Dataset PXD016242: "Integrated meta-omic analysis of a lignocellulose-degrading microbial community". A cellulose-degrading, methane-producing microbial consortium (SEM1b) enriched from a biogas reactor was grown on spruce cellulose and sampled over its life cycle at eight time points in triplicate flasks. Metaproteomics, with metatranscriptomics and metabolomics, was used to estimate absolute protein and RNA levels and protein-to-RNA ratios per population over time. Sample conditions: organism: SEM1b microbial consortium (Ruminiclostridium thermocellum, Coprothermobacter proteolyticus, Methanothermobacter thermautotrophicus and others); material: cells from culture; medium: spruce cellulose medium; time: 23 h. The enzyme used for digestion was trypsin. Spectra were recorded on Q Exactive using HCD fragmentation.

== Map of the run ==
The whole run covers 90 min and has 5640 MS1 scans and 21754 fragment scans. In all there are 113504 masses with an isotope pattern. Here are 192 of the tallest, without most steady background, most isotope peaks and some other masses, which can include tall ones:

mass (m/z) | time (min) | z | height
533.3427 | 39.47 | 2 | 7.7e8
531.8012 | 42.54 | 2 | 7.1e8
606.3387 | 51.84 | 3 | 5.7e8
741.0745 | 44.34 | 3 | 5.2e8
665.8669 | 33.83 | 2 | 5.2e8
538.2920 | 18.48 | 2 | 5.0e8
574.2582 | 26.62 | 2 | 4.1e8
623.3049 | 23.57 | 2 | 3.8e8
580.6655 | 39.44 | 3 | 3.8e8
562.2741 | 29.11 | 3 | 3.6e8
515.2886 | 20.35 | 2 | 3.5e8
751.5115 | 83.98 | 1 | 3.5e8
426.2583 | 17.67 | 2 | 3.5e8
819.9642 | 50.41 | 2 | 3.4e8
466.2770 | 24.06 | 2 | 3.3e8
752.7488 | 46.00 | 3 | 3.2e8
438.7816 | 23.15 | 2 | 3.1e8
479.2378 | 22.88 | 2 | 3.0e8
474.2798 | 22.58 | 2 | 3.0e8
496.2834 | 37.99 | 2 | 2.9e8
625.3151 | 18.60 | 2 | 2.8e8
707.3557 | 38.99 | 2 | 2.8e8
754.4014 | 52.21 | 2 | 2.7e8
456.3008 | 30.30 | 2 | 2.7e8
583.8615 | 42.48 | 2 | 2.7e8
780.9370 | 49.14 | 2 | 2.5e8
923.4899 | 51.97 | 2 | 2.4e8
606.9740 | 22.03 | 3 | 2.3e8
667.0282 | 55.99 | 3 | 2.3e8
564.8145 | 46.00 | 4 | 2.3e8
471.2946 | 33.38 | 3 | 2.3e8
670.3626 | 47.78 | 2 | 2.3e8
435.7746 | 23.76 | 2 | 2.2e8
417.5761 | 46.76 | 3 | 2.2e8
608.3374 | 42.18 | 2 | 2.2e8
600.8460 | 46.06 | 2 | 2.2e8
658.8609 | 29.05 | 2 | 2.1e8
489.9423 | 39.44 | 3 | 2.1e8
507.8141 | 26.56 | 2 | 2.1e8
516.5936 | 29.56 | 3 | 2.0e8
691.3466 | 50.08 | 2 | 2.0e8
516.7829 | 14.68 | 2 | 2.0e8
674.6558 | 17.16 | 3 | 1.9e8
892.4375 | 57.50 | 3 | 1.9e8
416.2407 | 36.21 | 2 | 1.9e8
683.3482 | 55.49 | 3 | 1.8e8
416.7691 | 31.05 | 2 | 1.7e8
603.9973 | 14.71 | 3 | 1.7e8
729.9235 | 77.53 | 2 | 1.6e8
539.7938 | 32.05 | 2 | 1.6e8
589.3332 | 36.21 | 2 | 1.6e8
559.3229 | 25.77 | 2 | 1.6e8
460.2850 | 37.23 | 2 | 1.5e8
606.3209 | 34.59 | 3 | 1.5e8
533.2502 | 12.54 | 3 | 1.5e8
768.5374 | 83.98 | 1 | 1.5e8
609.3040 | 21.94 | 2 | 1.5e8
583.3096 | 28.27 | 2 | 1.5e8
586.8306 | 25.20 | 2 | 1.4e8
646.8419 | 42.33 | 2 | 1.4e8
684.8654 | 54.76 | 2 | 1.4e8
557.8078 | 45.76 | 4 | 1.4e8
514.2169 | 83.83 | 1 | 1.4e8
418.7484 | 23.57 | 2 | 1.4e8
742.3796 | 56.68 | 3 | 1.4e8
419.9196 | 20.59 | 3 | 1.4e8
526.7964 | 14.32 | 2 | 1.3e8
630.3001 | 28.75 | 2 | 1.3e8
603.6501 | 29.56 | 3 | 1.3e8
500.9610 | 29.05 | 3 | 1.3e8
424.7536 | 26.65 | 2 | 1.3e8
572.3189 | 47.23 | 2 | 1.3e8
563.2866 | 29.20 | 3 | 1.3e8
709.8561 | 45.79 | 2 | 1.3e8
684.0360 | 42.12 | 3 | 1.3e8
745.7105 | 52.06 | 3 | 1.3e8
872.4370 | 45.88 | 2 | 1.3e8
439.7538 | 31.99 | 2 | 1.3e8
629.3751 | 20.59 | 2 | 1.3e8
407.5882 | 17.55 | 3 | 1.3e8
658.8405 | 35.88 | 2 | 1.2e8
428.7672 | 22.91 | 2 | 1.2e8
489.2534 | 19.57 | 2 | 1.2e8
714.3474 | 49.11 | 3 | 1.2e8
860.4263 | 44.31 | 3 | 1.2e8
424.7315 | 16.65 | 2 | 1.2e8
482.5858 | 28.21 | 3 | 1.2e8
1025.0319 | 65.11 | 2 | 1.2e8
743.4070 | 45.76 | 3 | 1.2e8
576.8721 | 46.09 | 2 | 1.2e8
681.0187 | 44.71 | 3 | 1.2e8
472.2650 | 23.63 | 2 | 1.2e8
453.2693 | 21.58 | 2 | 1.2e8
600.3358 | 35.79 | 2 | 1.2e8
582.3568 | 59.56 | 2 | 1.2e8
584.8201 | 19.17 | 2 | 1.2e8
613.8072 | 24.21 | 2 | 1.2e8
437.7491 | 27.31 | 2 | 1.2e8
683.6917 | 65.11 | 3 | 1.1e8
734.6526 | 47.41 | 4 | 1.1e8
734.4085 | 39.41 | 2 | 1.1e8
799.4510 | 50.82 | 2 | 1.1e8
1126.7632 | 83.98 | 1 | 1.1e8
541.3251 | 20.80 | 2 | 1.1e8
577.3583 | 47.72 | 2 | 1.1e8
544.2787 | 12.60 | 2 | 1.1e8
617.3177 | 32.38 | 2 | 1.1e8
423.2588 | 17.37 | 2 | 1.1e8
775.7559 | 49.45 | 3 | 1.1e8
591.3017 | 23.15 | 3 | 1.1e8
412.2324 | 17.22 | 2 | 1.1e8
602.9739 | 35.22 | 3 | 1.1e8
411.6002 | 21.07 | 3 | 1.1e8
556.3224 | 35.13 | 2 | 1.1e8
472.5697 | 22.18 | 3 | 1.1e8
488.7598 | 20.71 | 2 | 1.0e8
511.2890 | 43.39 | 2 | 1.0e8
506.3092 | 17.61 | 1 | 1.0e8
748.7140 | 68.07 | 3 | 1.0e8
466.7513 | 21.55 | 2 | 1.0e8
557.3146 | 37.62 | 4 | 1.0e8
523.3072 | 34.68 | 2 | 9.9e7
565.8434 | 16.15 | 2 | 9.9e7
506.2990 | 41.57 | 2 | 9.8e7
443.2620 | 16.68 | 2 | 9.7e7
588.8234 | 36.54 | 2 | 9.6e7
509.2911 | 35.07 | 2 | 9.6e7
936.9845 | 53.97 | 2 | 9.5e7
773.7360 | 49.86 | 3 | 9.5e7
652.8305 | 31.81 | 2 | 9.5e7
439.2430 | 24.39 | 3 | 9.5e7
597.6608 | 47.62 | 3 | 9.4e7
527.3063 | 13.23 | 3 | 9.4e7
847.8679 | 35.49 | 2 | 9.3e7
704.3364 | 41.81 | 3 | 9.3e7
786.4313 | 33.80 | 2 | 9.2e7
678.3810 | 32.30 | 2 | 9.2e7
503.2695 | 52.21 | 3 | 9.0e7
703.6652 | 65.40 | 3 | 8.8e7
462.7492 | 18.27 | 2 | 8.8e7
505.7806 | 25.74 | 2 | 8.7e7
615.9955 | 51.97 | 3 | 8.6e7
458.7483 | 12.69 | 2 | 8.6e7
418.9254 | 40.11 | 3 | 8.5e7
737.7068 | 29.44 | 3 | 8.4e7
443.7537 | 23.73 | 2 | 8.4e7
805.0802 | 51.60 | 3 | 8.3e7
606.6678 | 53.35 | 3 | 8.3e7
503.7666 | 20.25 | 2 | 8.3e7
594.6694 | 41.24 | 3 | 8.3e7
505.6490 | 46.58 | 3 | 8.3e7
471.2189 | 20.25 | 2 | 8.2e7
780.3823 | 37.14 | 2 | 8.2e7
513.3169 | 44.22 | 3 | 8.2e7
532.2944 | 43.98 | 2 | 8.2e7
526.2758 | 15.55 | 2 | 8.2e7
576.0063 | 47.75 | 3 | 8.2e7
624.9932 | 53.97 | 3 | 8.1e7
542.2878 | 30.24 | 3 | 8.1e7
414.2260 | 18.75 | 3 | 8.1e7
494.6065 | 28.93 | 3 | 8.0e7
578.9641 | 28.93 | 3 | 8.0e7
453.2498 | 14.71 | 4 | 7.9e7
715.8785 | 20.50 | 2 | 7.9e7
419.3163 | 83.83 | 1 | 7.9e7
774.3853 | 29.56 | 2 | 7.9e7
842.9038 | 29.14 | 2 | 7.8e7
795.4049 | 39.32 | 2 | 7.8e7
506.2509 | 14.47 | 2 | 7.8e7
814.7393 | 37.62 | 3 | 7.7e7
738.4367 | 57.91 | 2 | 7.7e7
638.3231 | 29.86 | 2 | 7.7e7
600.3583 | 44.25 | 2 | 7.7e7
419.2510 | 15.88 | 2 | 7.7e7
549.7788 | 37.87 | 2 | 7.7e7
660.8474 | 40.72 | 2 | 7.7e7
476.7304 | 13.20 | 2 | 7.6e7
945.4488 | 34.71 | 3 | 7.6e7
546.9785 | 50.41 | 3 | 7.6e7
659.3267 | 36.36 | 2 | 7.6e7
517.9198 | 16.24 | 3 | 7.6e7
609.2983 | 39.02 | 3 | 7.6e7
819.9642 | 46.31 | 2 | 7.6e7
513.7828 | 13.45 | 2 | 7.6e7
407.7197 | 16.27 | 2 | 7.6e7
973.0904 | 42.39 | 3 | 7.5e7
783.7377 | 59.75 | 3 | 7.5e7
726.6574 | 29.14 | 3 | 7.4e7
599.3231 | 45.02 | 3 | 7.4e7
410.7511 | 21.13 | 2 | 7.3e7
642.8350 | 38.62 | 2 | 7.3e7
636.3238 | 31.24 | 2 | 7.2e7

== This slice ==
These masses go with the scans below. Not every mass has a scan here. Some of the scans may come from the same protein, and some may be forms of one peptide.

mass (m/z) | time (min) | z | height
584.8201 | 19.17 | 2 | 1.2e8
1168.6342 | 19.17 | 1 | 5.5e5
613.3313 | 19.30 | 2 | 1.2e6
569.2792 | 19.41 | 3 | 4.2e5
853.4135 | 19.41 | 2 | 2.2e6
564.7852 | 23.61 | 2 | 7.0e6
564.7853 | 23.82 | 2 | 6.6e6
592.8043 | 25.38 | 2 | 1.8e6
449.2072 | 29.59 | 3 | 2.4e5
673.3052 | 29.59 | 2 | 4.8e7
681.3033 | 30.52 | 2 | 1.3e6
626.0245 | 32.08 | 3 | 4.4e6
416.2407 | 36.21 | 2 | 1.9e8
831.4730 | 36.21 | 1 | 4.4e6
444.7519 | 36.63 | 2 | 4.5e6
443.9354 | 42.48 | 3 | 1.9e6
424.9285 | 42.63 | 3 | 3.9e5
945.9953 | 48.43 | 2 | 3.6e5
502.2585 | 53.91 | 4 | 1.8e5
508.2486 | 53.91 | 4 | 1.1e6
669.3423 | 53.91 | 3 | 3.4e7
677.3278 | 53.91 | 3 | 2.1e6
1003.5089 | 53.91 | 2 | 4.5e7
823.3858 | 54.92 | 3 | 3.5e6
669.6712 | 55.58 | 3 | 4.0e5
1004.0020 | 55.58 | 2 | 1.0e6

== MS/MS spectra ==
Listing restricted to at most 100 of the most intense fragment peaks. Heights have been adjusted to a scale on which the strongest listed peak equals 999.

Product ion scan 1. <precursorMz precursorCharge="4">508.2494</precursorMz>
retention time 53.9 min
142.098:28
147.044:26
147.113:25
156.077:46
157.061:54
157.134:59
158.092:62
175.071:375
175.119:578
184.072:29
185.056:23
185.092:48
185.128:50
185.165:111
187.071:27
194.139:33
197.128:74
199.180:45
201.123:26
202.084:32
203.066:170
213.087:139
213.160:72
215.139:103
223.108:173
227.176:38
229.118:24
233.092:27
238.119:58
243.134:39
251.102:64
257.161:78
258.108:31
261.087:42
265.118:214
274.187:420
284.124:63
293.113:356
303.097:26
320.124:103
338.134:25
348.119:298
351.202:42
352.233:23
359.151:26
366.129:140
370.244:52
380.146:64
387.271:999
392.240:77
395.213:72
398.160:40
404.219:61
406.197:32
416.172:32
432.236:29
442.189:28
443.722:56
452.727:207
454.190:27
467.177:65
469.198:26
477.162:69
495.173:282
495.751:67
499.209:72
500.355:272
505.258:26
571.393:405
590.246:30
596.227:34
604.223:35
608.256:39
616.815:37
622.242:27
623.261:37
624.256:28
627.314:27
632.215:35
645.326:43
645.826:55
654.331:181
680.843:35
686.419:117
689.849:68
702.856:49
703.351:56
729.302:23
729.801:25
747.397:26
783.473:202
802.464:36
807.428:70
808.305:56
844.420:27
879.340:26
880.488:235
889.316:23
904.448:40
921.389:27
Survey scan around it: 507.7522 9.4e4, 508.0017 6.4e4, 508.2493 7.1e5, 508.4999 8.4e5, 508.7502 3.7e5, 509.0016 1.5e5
Annotated peaks:
y1 175.119
y2 274.187
y3 387.271
y3(2+) 194.139
y4 500.355
y5 571.393
y7 807.428
y7(2+) 404.219
b2 203.066
b3 366.129
b4 495.173
b5 608.256
y1-NH3 158.092
y2-NH3 257.161
y3-NH3 370.244
y7-H2O(2+) 395.213
y8-NH3 904.448
y8-NH3(2+) 452.727
y9-H2O(2+) 495.751
y11-H2O(2+) 616.815
y13-H2O(2+) 702.856
y13-NH3(2+) 703.351
b2-H2O 185.056
b3-H2O 348.119
b4-H2O 477.162
b5-H2O 590.246
a2 175.071
a3 338.134
a4 467.177
int. IA-CO 157.134
int. SN-H2O 184.072
int. IA 185.128
int. LV-CO 185.165
int. IL-CO 199.180
int. IS 201.123
int. SN 202.084
int. LV 213.160
int. EI-CO 215.139
int. SY-CO 223.108
int. IL 227.176
int. SY-H2O 233.092
int. EI 243.134
int. SY 251.102
int. YE-CO 265.118
int. YE 293.113
int. SYE 380.146
int. YEI 406.197
Assignment: DSYEIATEISNPDAILVR, carrying an aluminium ion in place of three protons (+23.958 Da) at an undetermined site [0.90]
Source protein: D-3-phosphoglycerate dehydrogenase (Cthe_3035, A3DJV2, Acetivibrio thermocellus)

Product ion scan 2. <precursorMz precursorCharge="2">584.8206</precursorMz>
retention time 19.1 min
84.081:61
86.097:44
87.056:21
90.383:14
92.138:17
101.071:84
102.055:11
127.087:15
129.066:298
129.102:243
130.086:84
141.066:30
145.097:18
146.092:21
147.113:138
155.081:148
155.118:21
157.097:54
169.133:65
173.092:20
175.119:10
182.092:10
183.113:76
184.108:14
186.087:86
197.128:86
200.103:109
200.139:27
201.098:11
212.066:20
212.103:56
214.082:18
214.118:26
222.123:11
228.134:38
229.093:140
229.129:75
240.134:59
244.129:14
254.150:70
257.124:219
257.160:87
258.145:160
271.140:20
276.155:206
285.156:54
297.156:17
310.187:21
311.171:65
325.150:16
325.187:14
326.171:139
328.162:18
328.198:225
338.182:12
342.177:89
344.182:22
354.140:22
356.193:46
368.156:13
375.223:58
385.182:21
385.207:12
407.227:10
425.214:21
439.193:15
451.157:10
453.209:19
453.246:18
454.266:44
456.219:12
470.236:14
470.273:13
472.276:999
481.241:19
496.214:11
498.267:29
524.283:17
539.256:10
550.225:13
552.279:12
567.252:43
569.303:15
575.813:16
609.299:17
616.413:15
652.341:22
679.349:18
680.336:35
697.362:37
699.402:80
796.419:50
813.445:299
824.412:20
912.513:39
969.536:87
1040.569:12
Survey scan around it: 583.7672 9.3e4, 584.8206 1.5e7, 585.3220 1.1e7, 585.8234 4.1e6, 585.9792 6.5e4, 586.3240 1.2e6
Annotated peaks:
y1 147.113
y2 276.155
y3 375.223
y4 472.276
y6 699.402
y7 813.445
y7(2+) 407.227
y8 912.513
y9 969.536
y10 1040.569
b2 129.066
b3 200.103
b4 257.124
b5 356.193
b6 470.236
b8 697.362
y1-H2O 129.102
y1-NH3 130.086
y2-H2O 258.145
y4-H2O 454.266
y7-NH3 796.419
b3-H2O 182.092
b5-H2O 338.182
b6-NH3 453.209
b7-NH3 567.252
b8-H2O 679.349
b8-NH3 680.336
a2 101.071
a4 229.129
a5 328.198
p-H2O(2+) 575.813
int. GV 157.097
int. PV-CO 169.133
int. GAG 186.087
int. PV 197.128
int. NI-CO 200.139
int. NN-CO 201.098
int. VN 214.118
int. NI 228.134
int. NN 229.093
int. GVN 271.140
int. GAGV 285.156
int. NIP 325.187
int. PVE 326.171
int. VNN 328.162
int. NNI 342.177
int. GVNN 385.182
immonium K-NH3 84.081
immonium L/I 86.097
immonium N 87.056
immonium E 102.055
Assignment: AGAGVNNIPVEK [0.99]
Source protein: D-3-phosphoglycerate dehydrogenase (Cthe_3035, A3DJV2, Acetivibrio thermocellus)

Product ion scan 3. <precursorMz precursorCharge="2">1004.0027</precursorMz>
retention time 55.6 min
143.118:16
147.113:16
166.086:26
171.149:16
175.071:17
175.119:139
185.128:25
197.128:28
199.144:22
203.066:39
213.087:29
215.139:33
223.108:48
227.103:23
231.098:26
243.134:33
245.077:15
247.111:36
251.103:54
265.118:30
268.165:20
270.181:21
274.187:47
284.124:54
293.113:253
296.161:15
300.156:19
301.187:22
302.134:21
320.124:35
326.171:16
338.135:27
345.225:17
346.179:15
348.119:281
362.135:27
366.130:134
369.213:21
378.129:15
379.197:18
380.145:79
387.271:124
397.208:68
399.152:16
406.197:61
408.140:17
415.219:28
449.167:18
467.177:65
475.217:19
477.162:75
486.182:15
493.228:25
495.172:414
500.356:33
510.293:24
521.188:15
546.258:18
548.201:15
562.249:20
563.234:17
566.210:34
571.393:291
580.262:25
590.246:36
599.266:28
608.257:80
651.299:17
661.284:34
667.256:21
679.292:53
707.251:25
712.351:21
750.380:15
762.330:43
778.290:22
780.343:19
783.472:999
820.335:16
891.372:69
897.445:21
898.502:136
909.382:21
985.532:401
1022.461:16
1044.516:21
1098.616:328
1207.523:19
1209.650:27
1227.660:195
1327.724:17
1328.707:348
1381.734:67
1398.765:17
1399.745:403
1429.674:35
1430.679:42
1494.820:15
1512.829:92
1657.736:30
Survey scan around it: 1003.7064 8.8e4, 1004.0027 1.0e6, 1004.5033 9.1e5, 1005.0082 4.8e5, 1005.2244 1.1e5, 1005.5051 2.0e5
Relative to scan 1, this peptide measures about 22.98 Da lighter. Recurring here: that scan's b3, b4, b5, y1, y2, y3, y4 and y5.
Annotated peaks:
y1 175.119
y2 274.187
y3 387.271
y4 500.356
y5 571.393
y7 783.472
y8 898.502
y9 985.532
y10 1098.616
y11 1227.660
y12 1328.707
y13 1399.745
y14 1512.829
b2 203.066
b3 366.130
b4 495.172
b5 608.257
b6 679.292
b7 780.343
b8 909.382
b9 1022.461
y11-H2O 1209.650
y13-H2O 1381.734
y14-H2O 1494.820
b3-H2O 348.119
b4-H2O 477.162
b5-H2O 590.246
b6-H2O 661.284
b7-H2O 762.330
b8-H2O 891.372
a2 175.071
a3 338.135
a4 467.177
a5 580.262
a6 651.299
int. IA 185.128
int. N[Deamidated]P 213.087
int. EI-CO 215.139
int. SY-CO 223.108
int. TE 231.098
int. EI 243.134
int. SY 251.103
int. YE-CO 265.118
int. PDA 284.124
int. YE 293.113
int. DAI 300.156
int. ATE 302.134
int. SYE-H2O 362.135
int. SYE 380.145
int. PDAI 397.208
int. N[Deamidated]PDA 399.152
int. YEI 406.197
int. EIAT 415.219
int. SYEI 493.228
int. PDAIL 510.293
Assignment: DSYEIATEISN[Deamidated]PDAILVR [0.99]
Source protein: D-3-phosphoglycerate dehydrogenase (Cthe_3035, A3DJV2, Acetivibrio thermocellus)

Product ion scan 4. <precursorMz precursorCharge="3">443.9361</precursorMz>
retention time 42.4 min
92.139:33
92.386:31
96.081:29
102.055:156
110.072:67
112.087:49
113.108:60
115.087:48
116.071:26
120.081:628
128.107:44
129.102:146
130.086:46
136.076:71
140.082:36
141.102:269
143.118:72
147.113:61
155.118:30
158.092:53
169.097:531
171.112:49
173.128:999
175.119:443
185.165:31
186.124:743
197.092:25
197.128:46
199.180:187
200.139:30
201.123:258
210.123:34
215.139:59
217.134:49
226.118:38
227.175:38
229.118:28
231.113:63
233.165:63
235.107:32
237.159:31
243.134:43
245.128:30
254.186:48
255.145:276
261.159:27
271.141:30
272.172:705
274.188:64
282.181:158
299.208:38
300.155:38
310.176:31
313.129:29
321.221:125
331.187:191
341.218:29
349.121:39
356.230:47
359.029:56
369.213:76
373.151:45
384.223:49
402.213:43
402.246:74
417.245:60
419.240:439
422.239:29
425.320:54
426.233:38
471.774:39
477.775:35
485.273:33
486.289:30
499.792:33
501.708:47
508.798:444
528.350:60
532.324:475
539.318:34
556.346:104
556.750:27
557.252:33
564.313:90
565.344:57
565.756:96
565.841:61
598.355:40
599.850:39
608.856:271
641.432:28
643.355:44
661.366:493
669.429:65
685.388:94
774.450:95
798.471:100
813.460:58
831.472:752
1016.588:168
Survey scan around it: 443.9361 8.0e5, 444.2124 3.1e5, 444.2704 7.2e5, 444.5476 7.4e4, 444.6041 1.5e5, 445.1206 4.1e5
Annotated peaks:
y1 175.119
y2 272.172
y3 419.240
y3(2+) 210.123
y4 532.324
y5 661.366
y5(2+) 331.187
y6 774.450
y7 831.472
y8 1016.588
y8(2+) 508.798
y9(2+) 565.344
y10(2+) 608.856
b2 201.123
b5 556.346
b6 669.429
b7 798.471
y1-NH3 158.092
y2-NH3 255.145
y3-NH3 402.213
y5-H2O 643.355
y7-H2O 813.460
y8-H2O(2+) 499.792
y10-H2O(2+) 599.850
b5-NH3 539.318
a2 173.128
a5 528.350
a6 641.432
int. GL-CO 143.118
int. GL 171.112
int. LE-CO 215.139
int. FP-CO 217.134
int. LF-CO 233.165
int. LE 243.134
int. FP 245.128
int. LF 261.159
int. LK[Carbamidomethyl] 299.208
int. GLE 300.155
int. LK[Carbamidomethyl]G 356.230
int. K[Carbamidomethyl]GLE 485.273
immonium E 102.055
immonium R-NH3 112.087
immonium F 120.081
y9(2+) isotope 565.841
Assignment: ISLK[Carbamidomethyl]GLELFPR [0.90]
Source protein: D-3-phosphoglycerate dehydrogenase (Cthe_3035, A3DJV2, Acetivibrio thermocellus)

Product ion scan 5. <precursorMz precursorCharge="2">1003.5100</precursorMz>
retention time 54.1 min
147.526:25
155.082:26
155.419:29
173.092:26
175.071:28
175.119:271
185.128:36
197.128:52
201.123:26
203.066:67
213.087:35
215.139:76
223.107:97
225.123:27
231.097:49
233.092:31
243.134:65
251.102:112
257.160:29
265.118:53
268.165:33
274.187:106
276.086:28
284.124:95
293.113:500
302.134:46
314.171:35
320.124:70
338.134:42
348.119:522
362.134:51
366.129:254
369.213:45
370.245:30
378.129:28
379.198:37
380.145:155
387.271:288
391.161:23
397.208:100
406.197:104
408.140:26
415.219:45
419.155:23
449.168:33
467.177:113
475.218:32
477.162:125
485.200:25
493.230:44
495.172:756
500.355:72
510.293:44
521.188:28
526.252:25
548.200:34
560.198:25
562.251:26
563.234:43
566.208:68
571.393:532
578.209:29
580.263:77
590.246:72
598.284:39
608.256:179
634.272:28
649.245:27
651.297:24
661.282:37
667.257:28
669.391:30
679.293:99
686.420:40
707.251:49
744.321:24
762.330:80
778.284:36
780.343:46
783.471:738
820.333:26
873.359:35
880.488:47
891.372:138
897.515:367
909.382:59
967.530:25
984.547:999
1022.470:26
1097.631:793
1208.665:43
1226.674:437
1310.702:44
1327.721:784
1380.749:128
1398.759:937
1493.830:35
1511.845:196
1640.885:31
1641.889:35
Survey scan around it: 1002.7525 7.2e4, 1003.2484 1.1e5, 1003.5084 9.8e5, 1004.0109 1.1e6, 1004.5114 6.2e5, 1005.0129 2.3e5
Compared with scan 3, the neutral mass is about 0.99 Da lighter. Recurring here: that scan's b8, b9, y1, y2, y3, y4, y5 and y7. Shifted by that mass: that scan's y8 to 897.515, y9 to 984.547, y10 to 1097.631, y11 to 1226.674, y12 to 1327.721.
Annotated peaks:
y1 175.119
y2 274.187
y3 387.271
y4 500.355
y5 571.393
y6 686.420
y7 783.471
y8 897.515
y9 984.547
y10 1097.631
y11 1226.674
y12 1327.721
y13 1398.759
y14 1511.845
y15 1640.885
b2 203.066
b3 366.129
b4 495.172
b5 608.256
b6 679.293
b7 780.343
b8 909.382
b9 1022.470
y2-NH3 257.160
y3-NH3 370.245
y6-NH3 669.391
y8-NH3 880.488
y9-NH3 967.530
y11-H2O 1208.665
y12-NH3 1310.702
y13-H2O 1380.749
y14-H2O 1493.830
b3-H2O 348.119
b4-H2O 477.162
b5-H2O 590.246
b6-H2O 661.282
b7-H2O 762.330
b8-H2O 891.372
a2 175.071
a3 338.134
a4 467.177
a5 580.263
a6 651.297
int. AT-H2O 155.082
int. AT 173.092
int. IA 185.128
int. IS 201.123
int. PD 213.087
int. EI-CO 215.139
int. SY-CO 223.107
int. EI-H2O 225.123
int. TE 231.097
int. SY-H2O 233.092
int. EI 243.134
int. SY 251.102
int. YE-CO 265.118
int. PDA 284.124
int. YE 293.113
int. ATE 302.134
int. EIA 314.171
int. SYE-H2O 362.134
int. SYE 380.145
int. PDAI 397.208
int. YEI 406.197
int. EIAT 415.219
int. SYEI 493.230
int. PDAIL 510.293
y15 isotope 1641.889
Assignment: DSYEIATEISNPDAILVR [0.99]
Source protein: D-3-phosphoglycerate dehydrogenase (Cthe_3035, A3DJV2, Acetivibrio thermocellus)

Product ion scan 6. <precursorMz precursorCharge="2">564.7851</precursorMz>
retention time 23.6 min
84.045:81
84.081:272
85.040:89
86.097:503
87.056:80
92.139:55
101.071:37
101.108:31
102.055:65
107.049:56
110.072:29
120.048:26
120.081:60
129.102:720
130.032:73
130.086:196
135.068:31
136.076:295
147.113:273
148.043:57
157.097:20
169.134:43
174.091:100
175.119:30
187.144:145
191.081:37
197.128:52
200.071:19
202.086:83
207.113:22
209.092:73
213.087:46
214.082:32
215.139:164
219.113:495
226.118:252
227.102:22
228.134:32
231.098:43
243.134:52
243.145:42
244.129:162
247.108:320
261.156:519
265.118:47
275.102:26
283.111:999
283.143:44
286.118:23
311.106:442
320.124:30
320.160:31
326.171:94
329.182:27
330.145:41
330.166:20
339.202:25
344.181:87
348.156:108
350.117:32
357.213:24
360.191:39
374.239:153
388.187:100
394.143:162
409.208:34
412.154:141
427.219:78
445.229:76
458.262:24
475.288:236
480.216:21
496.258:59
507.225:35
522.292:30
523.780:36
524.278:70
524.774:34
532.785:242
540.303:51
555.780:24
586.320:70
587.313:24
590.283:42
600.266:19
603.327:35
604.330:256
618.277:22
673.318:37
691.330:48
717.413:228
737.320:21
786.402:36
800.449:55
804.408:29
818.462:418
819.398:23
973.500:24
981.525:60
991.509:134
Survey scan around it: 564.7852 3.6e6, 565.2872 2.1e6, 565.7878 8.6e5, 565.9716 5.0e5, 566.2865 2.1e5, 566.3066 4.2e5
Annotated peaks:
y1 147.113
y2 261.156
y3 374.239
y4 475.288
y5 604.330
y6 717.413
y7 818.462
y8 981.525
b2 311.106
b3 412.154
y1-H2O 129.102
y1-NH3 130.086
y2-H2O 243.145
y2-NH3 244.129
y3-NH3 357.213
y4-NH3 458.262
y5-H2O 586.320
y7-H2O 800.449
b2-CH4SO 247.108
b3-CH4SO 348.156
b3-H2O 394.143
b4-H2O 507.225
b5-CH4SO 590.283
b6-CH4SO 691.330
b6-H2O 737.320
b7-CH4SO 804.408
a1 120.048
a2 283.111
p-CH4SO(2+) 532.785
p-H2O(2+) 555.780
int. TI-CO 187.144
int. TI-H2O 197.128
int. Q[Deamidated]T-H2O 213.087
int. TI 215.139
int. LN 228.134
int. Q[Deamidated]T 231.098
int. IQ[Deamidated] 243.134
int. YT 265.118
int. TIQ[Deamidated]-H2O 326.171
int. TLN 329.182
int. TIQ[Deamidated] 344.181
int. TIQ[Deamidated]T 445.229
immonium K-NH3 84.081
immonium L/I 86.097
immonium N 87.056
immonium K 101.108
immonium Y 136.076
Assignment: M[Oxidation]YTIQ[Deamidated]TLNK [0.99]
Source protein: D-3-phosphoglycerate dehydrogenase (Cthe_3035, A3DJV2, Acetivibrio thermocellus)

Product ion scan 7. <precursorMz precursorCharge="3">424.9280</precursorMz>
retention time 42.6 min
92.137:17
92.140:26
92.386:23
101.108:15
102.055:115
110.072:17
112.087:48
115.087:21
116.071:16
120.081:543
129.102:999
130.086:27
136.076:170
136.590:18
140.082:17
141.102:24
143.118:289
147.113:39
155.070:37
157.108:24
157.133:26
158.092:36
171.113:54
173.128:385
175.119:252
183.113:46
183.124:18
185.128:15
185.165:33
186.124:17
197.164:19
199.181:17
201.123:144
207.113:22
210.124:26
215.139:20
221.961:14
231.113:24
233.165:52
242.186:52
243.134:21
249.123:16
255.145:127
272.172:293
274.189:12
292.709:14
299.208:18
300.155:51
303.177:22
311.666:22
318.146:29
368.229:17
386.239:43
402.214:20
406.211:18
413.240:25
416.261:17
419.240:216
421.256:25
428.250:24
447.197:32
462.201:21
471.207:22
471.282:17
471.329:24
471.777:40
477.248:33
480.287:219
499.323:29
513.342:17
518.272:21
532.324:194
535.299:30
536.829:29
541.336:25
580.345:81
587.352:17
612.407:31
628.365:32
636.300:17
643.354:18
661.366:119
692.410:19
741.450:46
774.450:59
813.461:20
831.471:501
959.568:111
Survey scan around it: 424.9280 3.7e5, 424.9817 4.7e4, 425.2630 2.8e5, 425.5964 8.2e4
Relative to scan 4, this peptide measures about 57.02 Da lighter. The peaks in common include that scan's y1, y2, y3, y3(2+), y4, y5, y6 and y7. Moved by the same mass, divided by the ion's charge: that scan's b5 to 499.323, b6 to 612.407, b7 to 741.450, y8 to 959.568, y8(2+) to 480.287.
Annotated peaks:
y1 175.119
y2 272.172
y2(2+) 136.590
y3 419.240
y3(2+) 210.124
y4 532.324
y5 661.366
y6 774.450
y7 831.471
y8 959.568
y8(2+) 480.287
y9(2+) 536.829
y10(2+) 580.345
b2 201.123
b5 499.323
b6 612.407
b7 741.450
y1-H2O 157.108
y1-NH3 158.092
y2-NH3 255.145
y3-NH3 402.214
y5-H2O 643.354
y7-H2O 813.461
y8-H2O(2+) 471.282
y8-NH3(2+) 471.777
b2-H2O 183.113
a2 173.128
a5 471.329
int. GL-CO 143.118
int. GL 171.113
int. KG 186.124
int. LE-CO 215.139
int. LK 242.186
int. LE 243.134
int. LKG 299.208
int. GLE 300.155
int. SLKG 386.239
int. GLEL 413.240
int. KGLE 428.250
immonium K 101.108
immonium E 102.055
immonium R-NH3 112.087
immonium F 120.081
Assignment: ISLKGLELFPR [0.99]
Source protein: D-3-phosphoglycerate dehydrogenase (Cthe_3035, A3DJV2, Acetivibrio thermocellus)

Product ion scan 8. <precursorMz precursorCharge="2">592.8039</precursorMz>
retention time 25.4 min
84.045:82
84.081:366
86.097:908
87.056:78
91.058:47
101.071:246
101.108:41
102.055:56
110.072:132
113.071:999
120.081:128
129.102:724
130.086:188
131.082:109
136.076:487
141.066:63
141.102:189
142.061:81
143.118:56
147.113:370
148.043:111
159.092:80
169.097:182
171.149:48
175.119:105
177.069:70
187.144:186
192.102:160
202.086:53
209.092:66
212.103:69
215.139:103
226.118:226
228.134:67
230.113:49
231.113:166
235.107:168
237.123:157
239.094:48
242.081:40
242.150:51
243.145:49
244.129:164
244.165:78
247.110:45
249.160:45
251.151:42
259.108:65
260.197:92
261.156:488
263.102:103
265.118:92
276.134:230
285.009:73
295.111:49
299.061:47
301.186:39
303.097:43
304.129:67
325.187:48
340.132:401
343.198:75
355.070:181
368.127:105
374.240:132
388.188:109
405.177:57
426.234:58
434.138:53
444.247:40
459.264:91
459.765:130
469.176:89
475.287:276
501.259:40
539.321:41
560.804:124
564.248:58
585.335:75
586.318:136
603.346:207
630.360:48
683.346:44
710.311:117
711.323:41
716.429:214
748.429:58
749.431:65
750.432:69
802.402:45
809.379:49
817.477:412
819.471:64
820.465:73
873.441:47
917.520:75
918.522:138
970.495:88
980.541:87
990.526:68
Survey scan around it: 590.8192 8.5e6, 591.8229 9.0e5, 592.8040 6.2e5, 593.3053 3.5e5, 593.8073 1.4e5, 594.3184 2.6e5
Relative to scan 6, the neutral mass is about 56.04 Da heavier. Shared peaks include scan 6's y1, y2, y3 and y4.
Annotated peaks:
y1 147.113
y2 261.156
y3 374.240
y4 475.287
y5 603.346
y6 716.429
y7 817.477
y8 980.541
b2 368.127
b3 469.176
b5 710.311
y1-H2O 129.102
y1-NH3 130.086
y2-H2O 243.145
y2-NH3 244.129
y5-H2O 585.335
y5-NH3 586.318
b2-CH4SO 304.129
b3-CH4SO 405.177
b4-H2O 564.248
a1 177.069
a2 340.132
p-CH4SO(2+) 560.804
int. TIQ-H2O 325.187
int. TIQ 343.198
int. TIQT 444.247
immonium Q-NH3 84.045
immonium K-NH3 84.081
immonium L/I 86.097
immonium N 87.056
immonium Q 101.071
immonium K 101.108
immonium Y 136.076
Assignment: [Carbamidomethyl]-M[Oxidation]YTIQTLNK [0.90]
Source protein: D-3-phosphoglycerate dehydrogenase (Cthe_3035, A3DJV2, Acetivibrio thermocellus)

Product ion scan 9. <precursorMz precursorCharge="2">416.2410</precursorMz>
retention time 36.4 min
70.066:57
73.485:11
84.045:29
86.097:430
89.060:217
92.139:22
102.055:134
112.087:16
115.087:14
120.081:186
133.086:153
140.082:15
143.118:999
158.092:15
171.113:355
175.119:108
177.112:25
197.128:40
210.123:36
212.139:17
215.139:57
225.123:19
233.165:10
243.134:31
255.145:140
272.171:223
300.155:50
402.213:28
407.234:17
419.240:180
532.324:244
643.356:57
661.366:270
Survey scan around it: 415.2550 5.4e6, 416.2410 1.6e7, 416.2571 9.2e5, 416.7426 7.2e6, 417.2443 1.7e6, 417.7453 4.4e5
Against scan 7, the neutral mass is about 441.29 Da lighter. Recurring here: that scan's y1, y2, y3, y4 and y5. Shifted by that mass: scan 7's b6 to 171.113 (b2 here), b7 to 300.155 (b3 here).
Annotated peaks:
y1 175.119
y2 272.171
y3 419.240
y4 532.324
y5 661.366
b2 171.113
b3 300.155
y1-NH3 158.092
y2-NH3 255.145
y3-NH3 402.213
y5-H2O 643.356
a2 143.118
p-H2O(2+) 407.234
int. LE-CO 215.139
int. LE-H2O 225.123
int. LE 243.134
immonium P 70.066
immonium E-H2O 84.045
immonium L/I 86.097
immonium E 102.055
immonium R-NH3 112.087
immonium F 120.081
Assignment: GLELFPR [0.99]
Source protein: D-3-phosphoglycerate dehydrogenase (Cthe_3035, A3DJV2, Acetivibrio thermocellus)

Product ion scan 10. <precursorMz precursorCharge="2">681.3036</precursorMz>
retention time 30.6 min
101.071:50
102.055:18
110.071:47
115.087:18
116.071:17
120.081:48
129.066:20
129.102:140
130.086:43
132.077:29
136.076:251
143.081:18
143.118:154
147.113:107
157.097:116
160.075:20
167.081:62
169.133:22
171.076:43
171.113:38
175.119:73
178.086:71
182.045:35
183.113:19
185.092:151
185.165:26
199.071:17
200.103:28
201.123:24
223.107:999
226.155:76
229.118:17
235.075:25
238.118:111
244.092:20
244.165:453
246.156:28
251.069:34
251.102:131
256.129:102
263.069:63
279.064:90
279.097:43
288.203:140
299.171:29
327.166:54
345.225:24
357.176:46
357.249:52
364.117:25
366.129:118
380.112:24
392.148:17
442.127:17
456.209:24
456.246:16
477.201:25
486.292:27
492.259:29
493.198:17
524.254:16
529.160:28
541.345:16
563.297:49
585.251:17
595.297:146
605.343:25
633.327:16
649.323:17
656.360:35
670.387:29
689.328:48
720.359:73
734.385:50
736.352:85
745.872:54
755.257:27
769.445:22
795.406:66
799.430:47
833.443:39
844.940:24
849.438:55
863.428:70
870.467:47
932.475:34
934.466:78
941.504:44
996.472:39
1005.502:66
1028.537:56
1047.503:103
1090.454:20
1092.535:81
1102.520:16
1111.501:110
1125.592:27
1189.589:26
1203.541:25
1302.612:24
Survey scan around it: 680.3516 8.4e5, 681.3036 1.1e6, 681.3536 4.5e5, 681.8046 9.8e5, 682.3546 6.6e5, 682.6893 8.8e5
Annotated peaks:
y1 147.113
y2 244.165
y3 357.249
y4 486.292
y5 633.327
y6 720.359
y7 833.443
y8 996.472
y9 1111.501
b2 251.102
b3 366.129
b4 529.160
y1-H2O 129.102
y1-NH3 130.086
y2-H2O 226.155
y6-CH4SO 656.360
y7-CH4SO 769.445
y8-CH4SO 932.475
y9-CH4SO 1047.503
a2 223.107
int. SM[Oxidation]E 364.117
int. DM[Dioxidation]L 392.148
int. YDM[Dioxidation] 442.127
int. LSM[Oxidation]E 477.201
immonium E 102.055
immonium Y 136.076
Assignment: SYDM[Dioxidation]LSM[Oxidation]ELPK [0.90]
Source protein: D-3-phosphoglycerate dehydrogenase (Cthe_3035, A3DJV2, Acetivibrio thermocellus)

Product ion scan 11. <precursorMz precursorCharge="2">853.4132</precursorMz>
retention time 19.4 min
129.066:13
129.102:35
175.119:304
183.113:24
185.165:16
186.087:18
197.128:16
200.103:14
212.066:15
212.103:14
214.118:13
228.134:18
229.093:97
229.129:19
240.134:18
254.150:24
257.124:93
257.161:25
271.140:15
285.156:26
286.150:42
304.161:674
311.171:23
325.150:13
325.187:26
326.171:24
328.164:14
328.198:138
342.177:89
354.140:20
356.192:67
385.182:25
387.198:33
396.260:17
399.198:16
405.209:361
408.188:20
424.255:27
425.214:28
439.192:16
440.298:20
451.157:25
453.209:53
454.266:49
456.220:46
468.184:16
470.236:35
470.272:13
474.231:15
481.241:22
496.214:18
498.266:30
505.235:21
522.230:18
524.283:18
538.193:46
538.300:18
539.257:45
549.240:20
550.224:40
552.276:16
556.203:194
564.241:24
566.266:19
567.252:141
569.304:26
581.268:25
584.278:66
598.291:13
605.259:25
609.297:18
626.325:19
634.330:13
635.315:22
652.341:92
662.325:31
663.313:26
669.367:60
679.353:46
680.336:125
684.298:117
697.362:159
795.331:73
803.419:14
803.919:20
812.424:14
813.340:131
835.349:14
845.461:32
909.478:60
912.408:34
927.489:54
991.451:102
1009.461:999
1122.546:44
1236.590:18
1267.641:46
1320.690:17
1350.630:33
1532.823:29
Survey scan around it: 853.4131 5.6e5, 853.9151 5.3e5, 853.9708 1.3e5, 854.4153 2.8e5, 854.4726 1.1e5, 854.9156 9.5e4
Relative to scan 2, this peptide measures about 537.19 Da heavier. Shared peaks include scan 2's b2, b3, b4, b5, b6 and b8. Shifted by that mass: that scan's y1 to 684.298 (y5 here), y2 to 813.340 (y6 here), y3 to 912.408 (y7 here), y4 to 1009.461 (y8 here), y6 to 1236.590 (y10 here).
Annotated peaks:
y1 175.119
y2 304.161
y3 405.209
y4 556.203
y5 684.298
y6 813.340
y7 912.408
y8 1009.461
y8(2+) 505.235
y9 1122.546
y10 1236.590
y11 1350.630
b2 129.066
b3 200.103
b4 257.124
b5 356.192
b6 470.236
b7 584.278
b8 697.362
y2-H2O 286.150
y3-H2O 387.198
y4-H2O 538.193
y6-H2O 795.331
y8-H2O 991.451
b6-NH3 453.209
b7-H2O 566.266
b7-NH3 567.252
b8-H2O 679.353
b8-NH3 680.336
a4 229.129
a5 328.198
a8 669.367
int. GAG 186.087
int. PV 197.128
int. VN 214.118
int. NI 228.134
int. NN 229.093
int. GVN 271.140
int. GAGV 285.156
int. NIP 325.187
int. PVE 326.171
int. VNN 328.164
int. NNI 342.177
int. GVNN 385.182
int. NIPV 424.255
int. PVEK 454.266
int. PVEKC[Trioxidation] 605.259
Assignment: AGAGVNNIPVEKC[Trioxidation]TER [0.90]
Source protein: D-3-phosphoglycerate dehydrogenase (Cthe_3035, A3DJV2, Acetivibrio thermocellus)

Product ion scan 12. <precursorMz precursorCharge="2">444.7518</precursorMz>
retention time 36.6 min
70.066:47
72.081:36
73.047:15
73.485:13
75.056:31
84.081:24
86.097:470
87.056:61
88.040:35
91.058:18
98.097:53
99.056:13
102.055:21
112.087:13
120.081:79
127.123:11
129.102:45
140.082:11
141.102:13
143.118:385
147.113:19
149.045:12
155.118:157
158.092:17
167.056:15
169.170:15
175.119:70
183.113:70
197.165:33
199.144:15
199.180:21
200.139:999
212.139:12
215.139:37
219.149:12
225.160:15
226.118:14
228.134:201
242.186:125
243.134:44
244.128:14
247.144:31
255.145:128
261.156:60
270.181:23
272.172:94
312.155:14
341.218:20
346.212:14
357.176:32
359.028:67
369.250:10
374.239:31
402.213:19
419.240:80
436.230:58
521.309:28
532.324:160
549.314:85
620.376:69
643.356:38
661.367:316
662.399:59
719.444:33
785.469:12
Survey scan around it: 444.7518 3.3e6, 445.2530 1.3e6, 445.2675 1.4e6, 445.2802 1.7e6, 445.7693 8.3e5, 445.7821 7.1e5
Against scan 9, the neutral mass is about 57.02 Da heavier. Recurring here: that scan's y1, y2, y3, y4 and y5. Shifted by that mass: scan 9's b2 to 228.134, b3 to 357.176.
Annotated peaks:
y1 175.119
y2 272.172
y3 419.240
y4 532.324
y5 661.367
b2 228.134
b3 357.176
y1-NH3 158.092
y2-NH3 255.145
y3-NH3 402.213
y5-H2O 643.356
a1 87.056
a2 200.139
int. LE-CO 215.139
int. LE 243.134
immonium P 70.066
immonium L/I 86.097
immonium E 102.055
immonium R-NH3 112.087
immonium F 120.081
Assignment: [Carbamidomethyl]-GLELFPR [0.70]
Source protein: D-3-phosphoglycerate dehydrogenase (Cthe_3035, A3DJV2, Acetivibrio thermocellus), if the peptide is right

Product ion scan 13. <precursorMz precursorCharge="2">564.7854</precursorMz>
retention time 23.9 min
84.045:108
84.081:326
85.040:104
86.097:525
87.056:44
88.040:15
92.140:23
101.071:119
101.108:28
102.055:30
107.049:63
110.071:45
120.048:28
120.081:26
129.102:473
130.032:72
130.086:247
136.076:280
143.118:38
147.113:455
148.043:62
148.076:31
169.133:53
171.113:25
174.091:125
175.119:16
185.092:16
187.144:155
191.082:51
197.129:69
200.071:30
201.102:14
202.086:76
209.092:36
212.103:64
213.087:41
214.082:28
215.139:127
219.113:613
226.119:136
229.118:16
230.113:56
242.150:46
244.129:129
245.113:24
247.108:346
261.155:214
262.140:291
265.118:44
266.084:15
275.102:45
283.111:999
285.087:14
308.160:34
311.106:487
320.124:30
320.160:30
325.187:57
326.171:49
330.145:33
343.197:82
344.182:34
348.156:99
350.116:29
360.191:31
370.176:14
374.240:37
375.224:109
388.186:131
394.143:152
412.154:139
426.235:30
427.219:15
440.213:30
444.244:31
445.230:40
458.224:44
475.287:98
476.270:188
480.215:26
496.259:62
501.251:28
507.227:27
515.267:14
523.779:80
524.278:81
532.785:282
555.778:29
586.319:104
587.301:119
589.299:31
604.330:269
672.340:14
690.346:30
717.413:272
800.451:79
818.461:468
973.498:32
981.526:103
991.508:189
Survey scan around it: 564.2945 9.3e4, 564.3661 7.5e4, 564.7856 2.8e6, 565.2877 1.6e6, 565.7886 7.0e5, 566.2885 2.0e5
Same precursor as scan 6 and at about the same time. A modification may sit on another residue here, which would move the fragments between the two sites. The peaks in common include that scan's b2, b3, y1, y5, y6, y7 and y8.
Annotated peaks:
y1 147.113
y2 262.140
y3 375.224
y4 476.270
y5 604.330
y6 717.413
y7 818.461
y8 981.526
b2 311.106
b3 412.154
y1-H2O 129.102
y1-NH3 130.086
y2-H2O 244.129
y2-NH3 245.113
y5-H2O 586.319
y5-NH3 587.301
y7-H2O 800.451
b2-CH4SO 247.108
b3-CH4SO 348.156
b3-H2O 394.143
b4-H2O 507.227
b5-CH4SO 589.299
b6-CH4SO 690.346
a1 120.048
a2 283.111
p-CH4SO(2+) 532.785
p-H2O(2+) 555.778
int. TI-CO 187.144
int. TI-H2O 197.129
int. QT-H2O 212.103
int. TI 215.139
int. LN[Deamidated] 229.118
int. QT 230.113
int. IQ 242.150
int. YT 265.118
int. TIQ-H2O 325.187
int. TIQ 343.197
int. TIQT 444.244
int. QTLN[Deamidated] 458.224
immonium Q-NH3 84.045
immonium K-NH3 84.081
immonium L/I 86.097
immonium Q 101.071
immonium K 101.108
immonium Y 136.076
Assignment: M[Oxidation]YTIQTLN[Deamidated]K [0.98]
Source protein: D-3-phosphoglycerate dehydrogenase (Cthe_3035, A3DJV2, Acetivibrio thermocellus)

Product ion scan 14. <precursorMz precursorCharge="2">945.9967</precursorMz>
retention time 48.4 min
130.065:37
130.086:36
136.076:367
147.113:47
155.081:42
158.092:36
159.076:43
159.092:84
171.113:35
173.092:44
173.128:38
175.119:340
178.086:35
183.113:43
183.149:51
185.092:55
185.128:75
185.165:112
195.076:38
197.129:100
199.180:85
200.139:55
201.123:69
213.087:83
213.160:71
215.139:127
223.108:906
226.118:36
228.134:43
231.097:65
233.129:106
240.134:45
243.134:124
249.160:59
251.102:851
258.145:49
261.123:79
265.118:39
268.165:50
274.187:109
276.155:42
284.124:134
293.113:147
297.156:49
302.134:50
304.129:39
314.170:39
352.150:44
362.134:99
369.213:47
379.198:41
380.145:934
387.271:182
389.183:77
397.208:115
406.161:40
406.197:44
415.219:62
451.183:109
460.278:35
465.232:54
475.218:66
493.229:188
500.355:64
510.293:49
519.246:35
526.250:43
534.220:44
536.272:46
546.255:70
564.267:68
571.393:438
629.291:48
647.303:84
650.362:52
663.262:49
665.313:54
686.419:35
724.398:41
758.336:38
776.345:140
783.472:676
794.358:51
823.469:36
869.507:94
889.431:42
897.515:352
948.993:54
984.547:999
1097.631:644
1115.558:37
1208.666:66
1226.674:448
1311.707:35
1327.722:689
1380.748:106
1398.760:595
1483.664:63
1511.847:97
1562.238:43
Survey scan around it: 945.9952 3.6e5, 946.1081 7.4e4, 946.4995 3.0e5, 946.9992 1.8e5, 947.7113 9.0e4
Compared with scan 5, this peptide measures about 115.03 Da lighter. Recurring here: that scan's y7, y8, y9, y10, y11, y12, y13 and y14. Shifted by that mass: that scan's b3 to 251.102 (b2 here), b4 to 380.145 (b3 here), b5 to 493.229 (b4 here), b6 to 564.267 (b5 here), b7 to 665.313 (b6 here).
Annotated peaks:
y1 175.119
y2 274.187
y3 387.271
y4 500.355
y5 571.393
y6 686.419
y7 783.472
y8 897.515
y9 984.547
y10 1097.631
y11 1226.674
y12 1327.722
y13 1398.760
y14 1511.847
b2 251.102
b3 380.145
b4 493.229
b5 564.267
b6 665.313
b7 794.358
y1-NH3 158.092
y11-H2O 1208.666
y13-H2O 1380.748
b3-H2O 362.134
b4-H2O 475.218
b5-H2O 546.255
b6-H2O 647.303
b7-H2O 776.345
b8-H2O 889.431
a2 223.108
a3 352.150
a4 465.232
a5 536.272
int. AT-H2O 155.081
int. AT 173.092
int. IS-CO 173.128
int. IS-H2O 183.113
int. PD-CO 185.092
int. IA 185.128
int. LV-CO 185.165
int. IS 201.123
int. PD 213.087
int. LV 213.160
int. EI-CO 215.139
int. TE 231.097
int. EI 243.134
int. YE-CO 265.118
int. PDA 284.124
int. YE 293.113
int. ATE 302.134
int. EIA 314.170
int. PDAI 397.208
int. YEI 406.197
int. EIAT 415.219
int. PDAIL 510.293
immonium Y 136.076
Assignment: SYEIATEISNPDAILVR [0.99]
Source protein: D-3-phosphoglycerate dehydrogenase (Cthe_3035, A3DJV2, Acetivibrio thermocellus)

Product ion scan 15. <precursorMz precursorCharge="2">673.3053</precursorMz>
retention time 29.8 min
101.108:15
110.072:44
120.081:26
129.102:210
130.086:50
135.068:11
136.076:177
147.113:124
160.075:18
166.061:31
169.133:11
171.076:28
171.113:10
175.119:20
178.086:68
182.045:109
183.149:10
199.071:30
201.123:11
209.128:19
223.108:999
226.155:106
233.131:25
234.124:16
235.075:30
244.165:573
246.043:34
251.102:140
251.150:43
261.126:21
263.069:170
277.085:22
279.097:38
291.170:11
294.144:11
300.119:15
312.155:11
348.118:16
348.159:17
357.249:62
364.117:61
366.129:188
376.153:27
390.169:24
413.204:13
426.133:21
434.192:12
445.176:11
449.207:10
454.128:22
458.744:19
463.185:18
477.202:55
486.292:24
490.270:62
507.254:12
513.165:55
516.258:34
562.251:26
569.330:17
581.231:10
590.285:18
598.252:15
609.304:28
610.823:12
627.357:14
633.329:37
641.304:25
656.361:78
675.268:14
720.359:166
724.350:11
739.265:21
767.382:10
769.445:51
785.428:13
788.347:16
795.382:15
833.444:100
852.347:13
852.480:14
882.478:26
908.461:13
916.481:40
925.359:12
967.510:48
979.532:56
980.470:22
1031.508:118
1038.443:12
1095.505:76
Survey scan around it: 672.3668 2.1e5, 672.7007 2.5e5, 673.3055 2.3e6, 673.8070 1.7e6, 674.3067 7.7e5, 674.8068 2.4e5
Relative to scan 10, this peptide measures about 16.00 Da lighter. Shared peaks include scan 10's b3, y1, y2, y3, y4, y5, y6 and y7. Shifted by that mass: scan 10's b4 to 513.165, y8 to 980.470, y9 to 1095.505.
Annotated peaks:
y1 147.113
y2 244.165
y3 357.249
y4 486.292
y5 633.329
y6 720.359
y7 833.444
y8 980.470
y9 1095.505
b2 251.102
b3 366.129
b4 513.165
y1-H2O 129.102
y1-NH3 130.086
y2-H2O 226.155
y5-CH4SO 569.330
y6-CH4SO 656.361
y7-CH4SO 769.445
y8-CH4SO 916.481
y9-CH4SO 1031.508
b3-H2O 348.118
b5-CH4SO 562.251
b8-CH4SO 925.359
b9-CH4SO 1038.443
a2 223.108
p-CH4SO(2+) 641.304
int. LS 201.123
int. M[Oxidation]L-CO 233.131
int. SM[Oxidation] 235.075
int. M[Oxidation]L 261.126
int. DM[Oxidation] 263.069
int. M[Oxidation]E 277.085
int. YD 279.097
int. M[Oxidation]LS 348.159
int. SM[Oxidation]E 364.117
int. DM[Oxidation]L 376.153
int. M[Oxidation]EL 390.169
int. YDM[Oxidation] 426.133
int. DM[Oxidation]LS 463.185
int. LSM[Oxidation]E 477.202
immonium K 101.108
immonium Y 136.076
Assignment: SYDM[Oxidation]LSM[Oxidation]ELPK [0.99]
Source protein: D-3-phosphoglycerate dehydrogenase (Cthe_3035, A3DJV2, Acetivibrio thermocellus)

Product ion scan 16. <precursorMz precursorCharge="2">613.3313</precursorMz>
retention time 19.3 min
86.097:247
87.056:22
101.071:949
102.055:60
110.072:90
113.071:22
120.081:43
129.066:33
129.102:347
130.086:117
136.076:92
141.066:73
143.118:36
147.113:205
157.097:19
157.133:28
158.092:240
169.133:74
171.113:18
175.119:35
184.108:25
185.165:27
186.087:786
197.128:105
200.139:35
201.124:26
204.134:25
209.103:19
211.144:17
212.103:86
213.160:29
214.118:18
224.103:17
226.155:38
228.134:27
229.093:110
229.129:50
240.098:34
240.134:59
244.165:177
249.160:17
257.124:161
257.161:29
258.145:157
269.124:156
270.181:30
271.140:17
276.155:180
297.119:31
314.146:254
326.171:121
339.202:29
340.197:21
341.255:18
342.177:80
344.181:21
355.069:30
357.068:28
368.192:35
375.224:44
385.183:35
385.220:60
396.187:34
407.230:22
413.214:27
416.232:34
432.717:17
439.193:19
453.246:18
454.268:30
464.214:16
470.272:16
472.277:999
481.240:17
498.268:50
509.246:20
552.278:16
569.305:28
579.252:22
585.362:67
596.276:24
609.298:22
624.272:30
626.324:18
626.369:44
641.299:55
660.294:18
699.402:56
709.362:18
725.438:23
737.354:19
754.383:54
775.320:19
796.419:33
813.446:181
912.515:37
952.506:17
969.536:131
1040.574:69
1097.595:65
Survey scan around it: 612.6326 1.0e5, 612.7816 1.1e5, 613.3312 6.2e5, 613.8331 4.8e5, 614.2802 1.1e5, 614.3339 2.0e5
Against scan 2, this peptide measures about 57.02 Da heavier. Shared peaks include scan 2's y3, y4, y6, y7, y7(2+), y8, y9 and y10. Shifted by that mass: scan 2's b2 to 186.087, b3 to 257.124, b4 to 314.146, b5 to 413.214, b8 to 754.383.
Annotated peaks:
y1 147.113
y2 276.155
y3 375.224
y4 472.277
y5 585.362
y6 699.402
y7 813.446
y7(2+) 407.230
y8 912.515
y9 969.536
y10 1040.574
y11 1097.595
b1 129.066
b2 186.087
b3 257.124
b4 314.146
b5 413.214
b7 641.299
b8 754.383
y1-H2O 129.102
y1-NH3 130.086
y2-H2O 258.145
y4-H2O 454.268
y7-NH3 796.419
y9-NH3 952.506
b6-H2O 509.246
b7-NH3 624.272
b8-NH3 737.354
a1 101.071
a2 158.092
a3 229.129
a5 385.220
int. GV 157.097
int. PV-CO 169.133
int. PV 197.128
int. NI-CO 200.139
int. IP 211.144
int. VN 214.118
int. NI 228.134
int. NN 229.093
int. GVN 271.140
int. PVE 326.171
int. NNI 342.177
int. GVNN 385.183
immonium L/I 86.097
immonium N 87.056
immonium E 102.055
Assignment: [Carbamidomethyl]-AGAGVNNIPVEK [0.80]
Source protein: D-3-phosphoglycerate dehydrogenase (Cthe_3035, A3DJV2, Acetivibrio thermocellus), if the peptide is right

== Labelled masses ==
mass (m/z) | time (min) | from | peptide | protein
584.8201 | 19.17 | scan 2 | AGAGVNNIPVEK | D-3-phosphoglycerate dehydrogenase (A3DJV2)
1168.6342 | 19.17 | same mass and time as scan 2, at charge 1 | AGAGVNNIPVEK | D-3-phosphoglycerate dehydrogenase (A3DJV2)
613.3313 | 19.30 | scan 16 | [Carbamidomethyl]-AGAGVNNIPVEK (uncertain) | D-3-phosphoglycerate dehydrogenase (A3DJV2), if the peptide is right
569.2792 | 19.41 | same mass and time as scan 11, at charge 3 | AGAGVNNIPVEKC[Trioxidation]TER | D-3-phosphoglycerate dehydrogenase (A3DJV2)
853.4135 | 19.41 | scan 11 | AGAGVNNIPVEKC[Trioxidation]TER | D-3-phosphoglycerate dehydrogenase (A3DJV2)
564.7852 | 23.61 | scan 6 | M[Oxidation]YTIQ[Deamidated]TLNK | D-3-phosphoglycerate dehydrogenase (A3DJV2)
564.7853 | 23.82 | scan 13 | M[Oxidation]YTIQTLN[Deamidated]K | D-3-phosphoglycerate dehydrogenase (A3DJV2)
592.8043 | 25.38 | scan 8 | [Carbamidomethyl]-M[Oxidation]YTIQTLNK | D-3-phosphoglycerate dehydrogenase (A3DJV2)
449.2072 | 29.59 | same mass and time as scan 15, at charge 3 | SYDM[Oxidation]LSM[Oxidation]ELPK | D-3-phosphoglycerate dehydrogenase (A3DJV2)
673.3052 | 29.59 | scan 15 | SYDM[Oxidation]LSM[Oxidation]ELPK | D-3-phosphoglycerate dehydrogenase (A3DJV2)
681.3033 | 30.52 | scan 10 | SYDM[Dioxidation]LSM[Oxidation]ELPK | D-3-phosphoglycerate dehydrogenase (A3DJV2)
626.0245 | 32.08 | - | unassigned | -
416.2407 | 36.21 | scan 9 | GLELFPR | D-3-phosphoglycerate dehydrogenase (A3DJV2)
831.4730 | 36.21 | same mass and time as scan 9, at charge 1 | GLELFPR | D-3-phosphoglycerate dehydrogenase (A3DJV2)
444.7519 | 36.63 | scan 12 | [Carbamidomethyl]-GLELFPR (uncertain) | D-3-phosphoglycerate dehydrogenase (A3DJV2), if the peptide is right
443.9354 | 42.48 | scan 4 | ISLK[Carbamidomethyl]GLELFPR | D-3-phosphoglycerate dehydrogenase (A3DJV2)
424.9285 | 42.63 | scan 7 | ISLKGLELFPR | D-3-phosphoglycerate dehydrogenase (A3DJV2)
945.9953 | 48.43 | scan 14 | SYEIATEISNPDAILVR | D-3-phosphoglycerate dehydrogenase (A3DJV2)
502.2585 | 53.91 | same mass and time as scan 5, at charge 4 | DSYEIATEISNPDAILVR | D-3-phosphoglycerate dehydrogenase (A3DJV2)
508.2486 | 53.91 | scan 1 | DSYEIATEISNPDAILVR with an aluminium ion in place of three protons (+23.958 Da); the site is not settled | D-3-phosphoglycerate dehydrogenase (A3DJV2)
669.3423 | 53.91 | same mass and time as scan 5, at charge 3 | DSYEIATEISNPDAILVR | D-3-phosphoglycerate dehydrogenase (A3DJV2)
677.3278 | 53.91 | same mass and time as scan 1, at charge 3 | DSYEIATEISNPDAILVR plus an aluminium ion in place of three protons (+23.958 Da), site not determined | D-3-phosphoglycerate dehydrogenase (A3DJV2)
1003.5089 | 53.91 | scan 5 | DSYEIATEISNPDAILVR | D-3-phosphoglycerate dehydrogenase (A3DJV2)
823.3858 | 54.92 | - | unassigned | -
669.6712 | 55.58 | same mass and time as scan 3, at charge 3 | DSYEIATEISN[Deamidated]PDAILVR | D-3-phosphoglycerate dehydrogenase (A3DJV2)
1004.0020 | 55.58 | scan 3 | DSYEIATEISN[Deamidated]PDAILVR | D-3-phosphoglycerate dehydrogenase (A3DJV2)

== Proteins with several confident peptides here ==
- Scans 1, 2, 3, 4, 5, 6, 7, 8, 9, 10, 11, 13, 14 and 15: 8 peptides of D-3-phosphoglycerate dehydrogenase (Cthe_3035, A3DJV2, Acetivibrio thermocellus). These scans cover residues 1-49 and 57-72 of its 391 residues. Scans 12 and 16 may belong here too.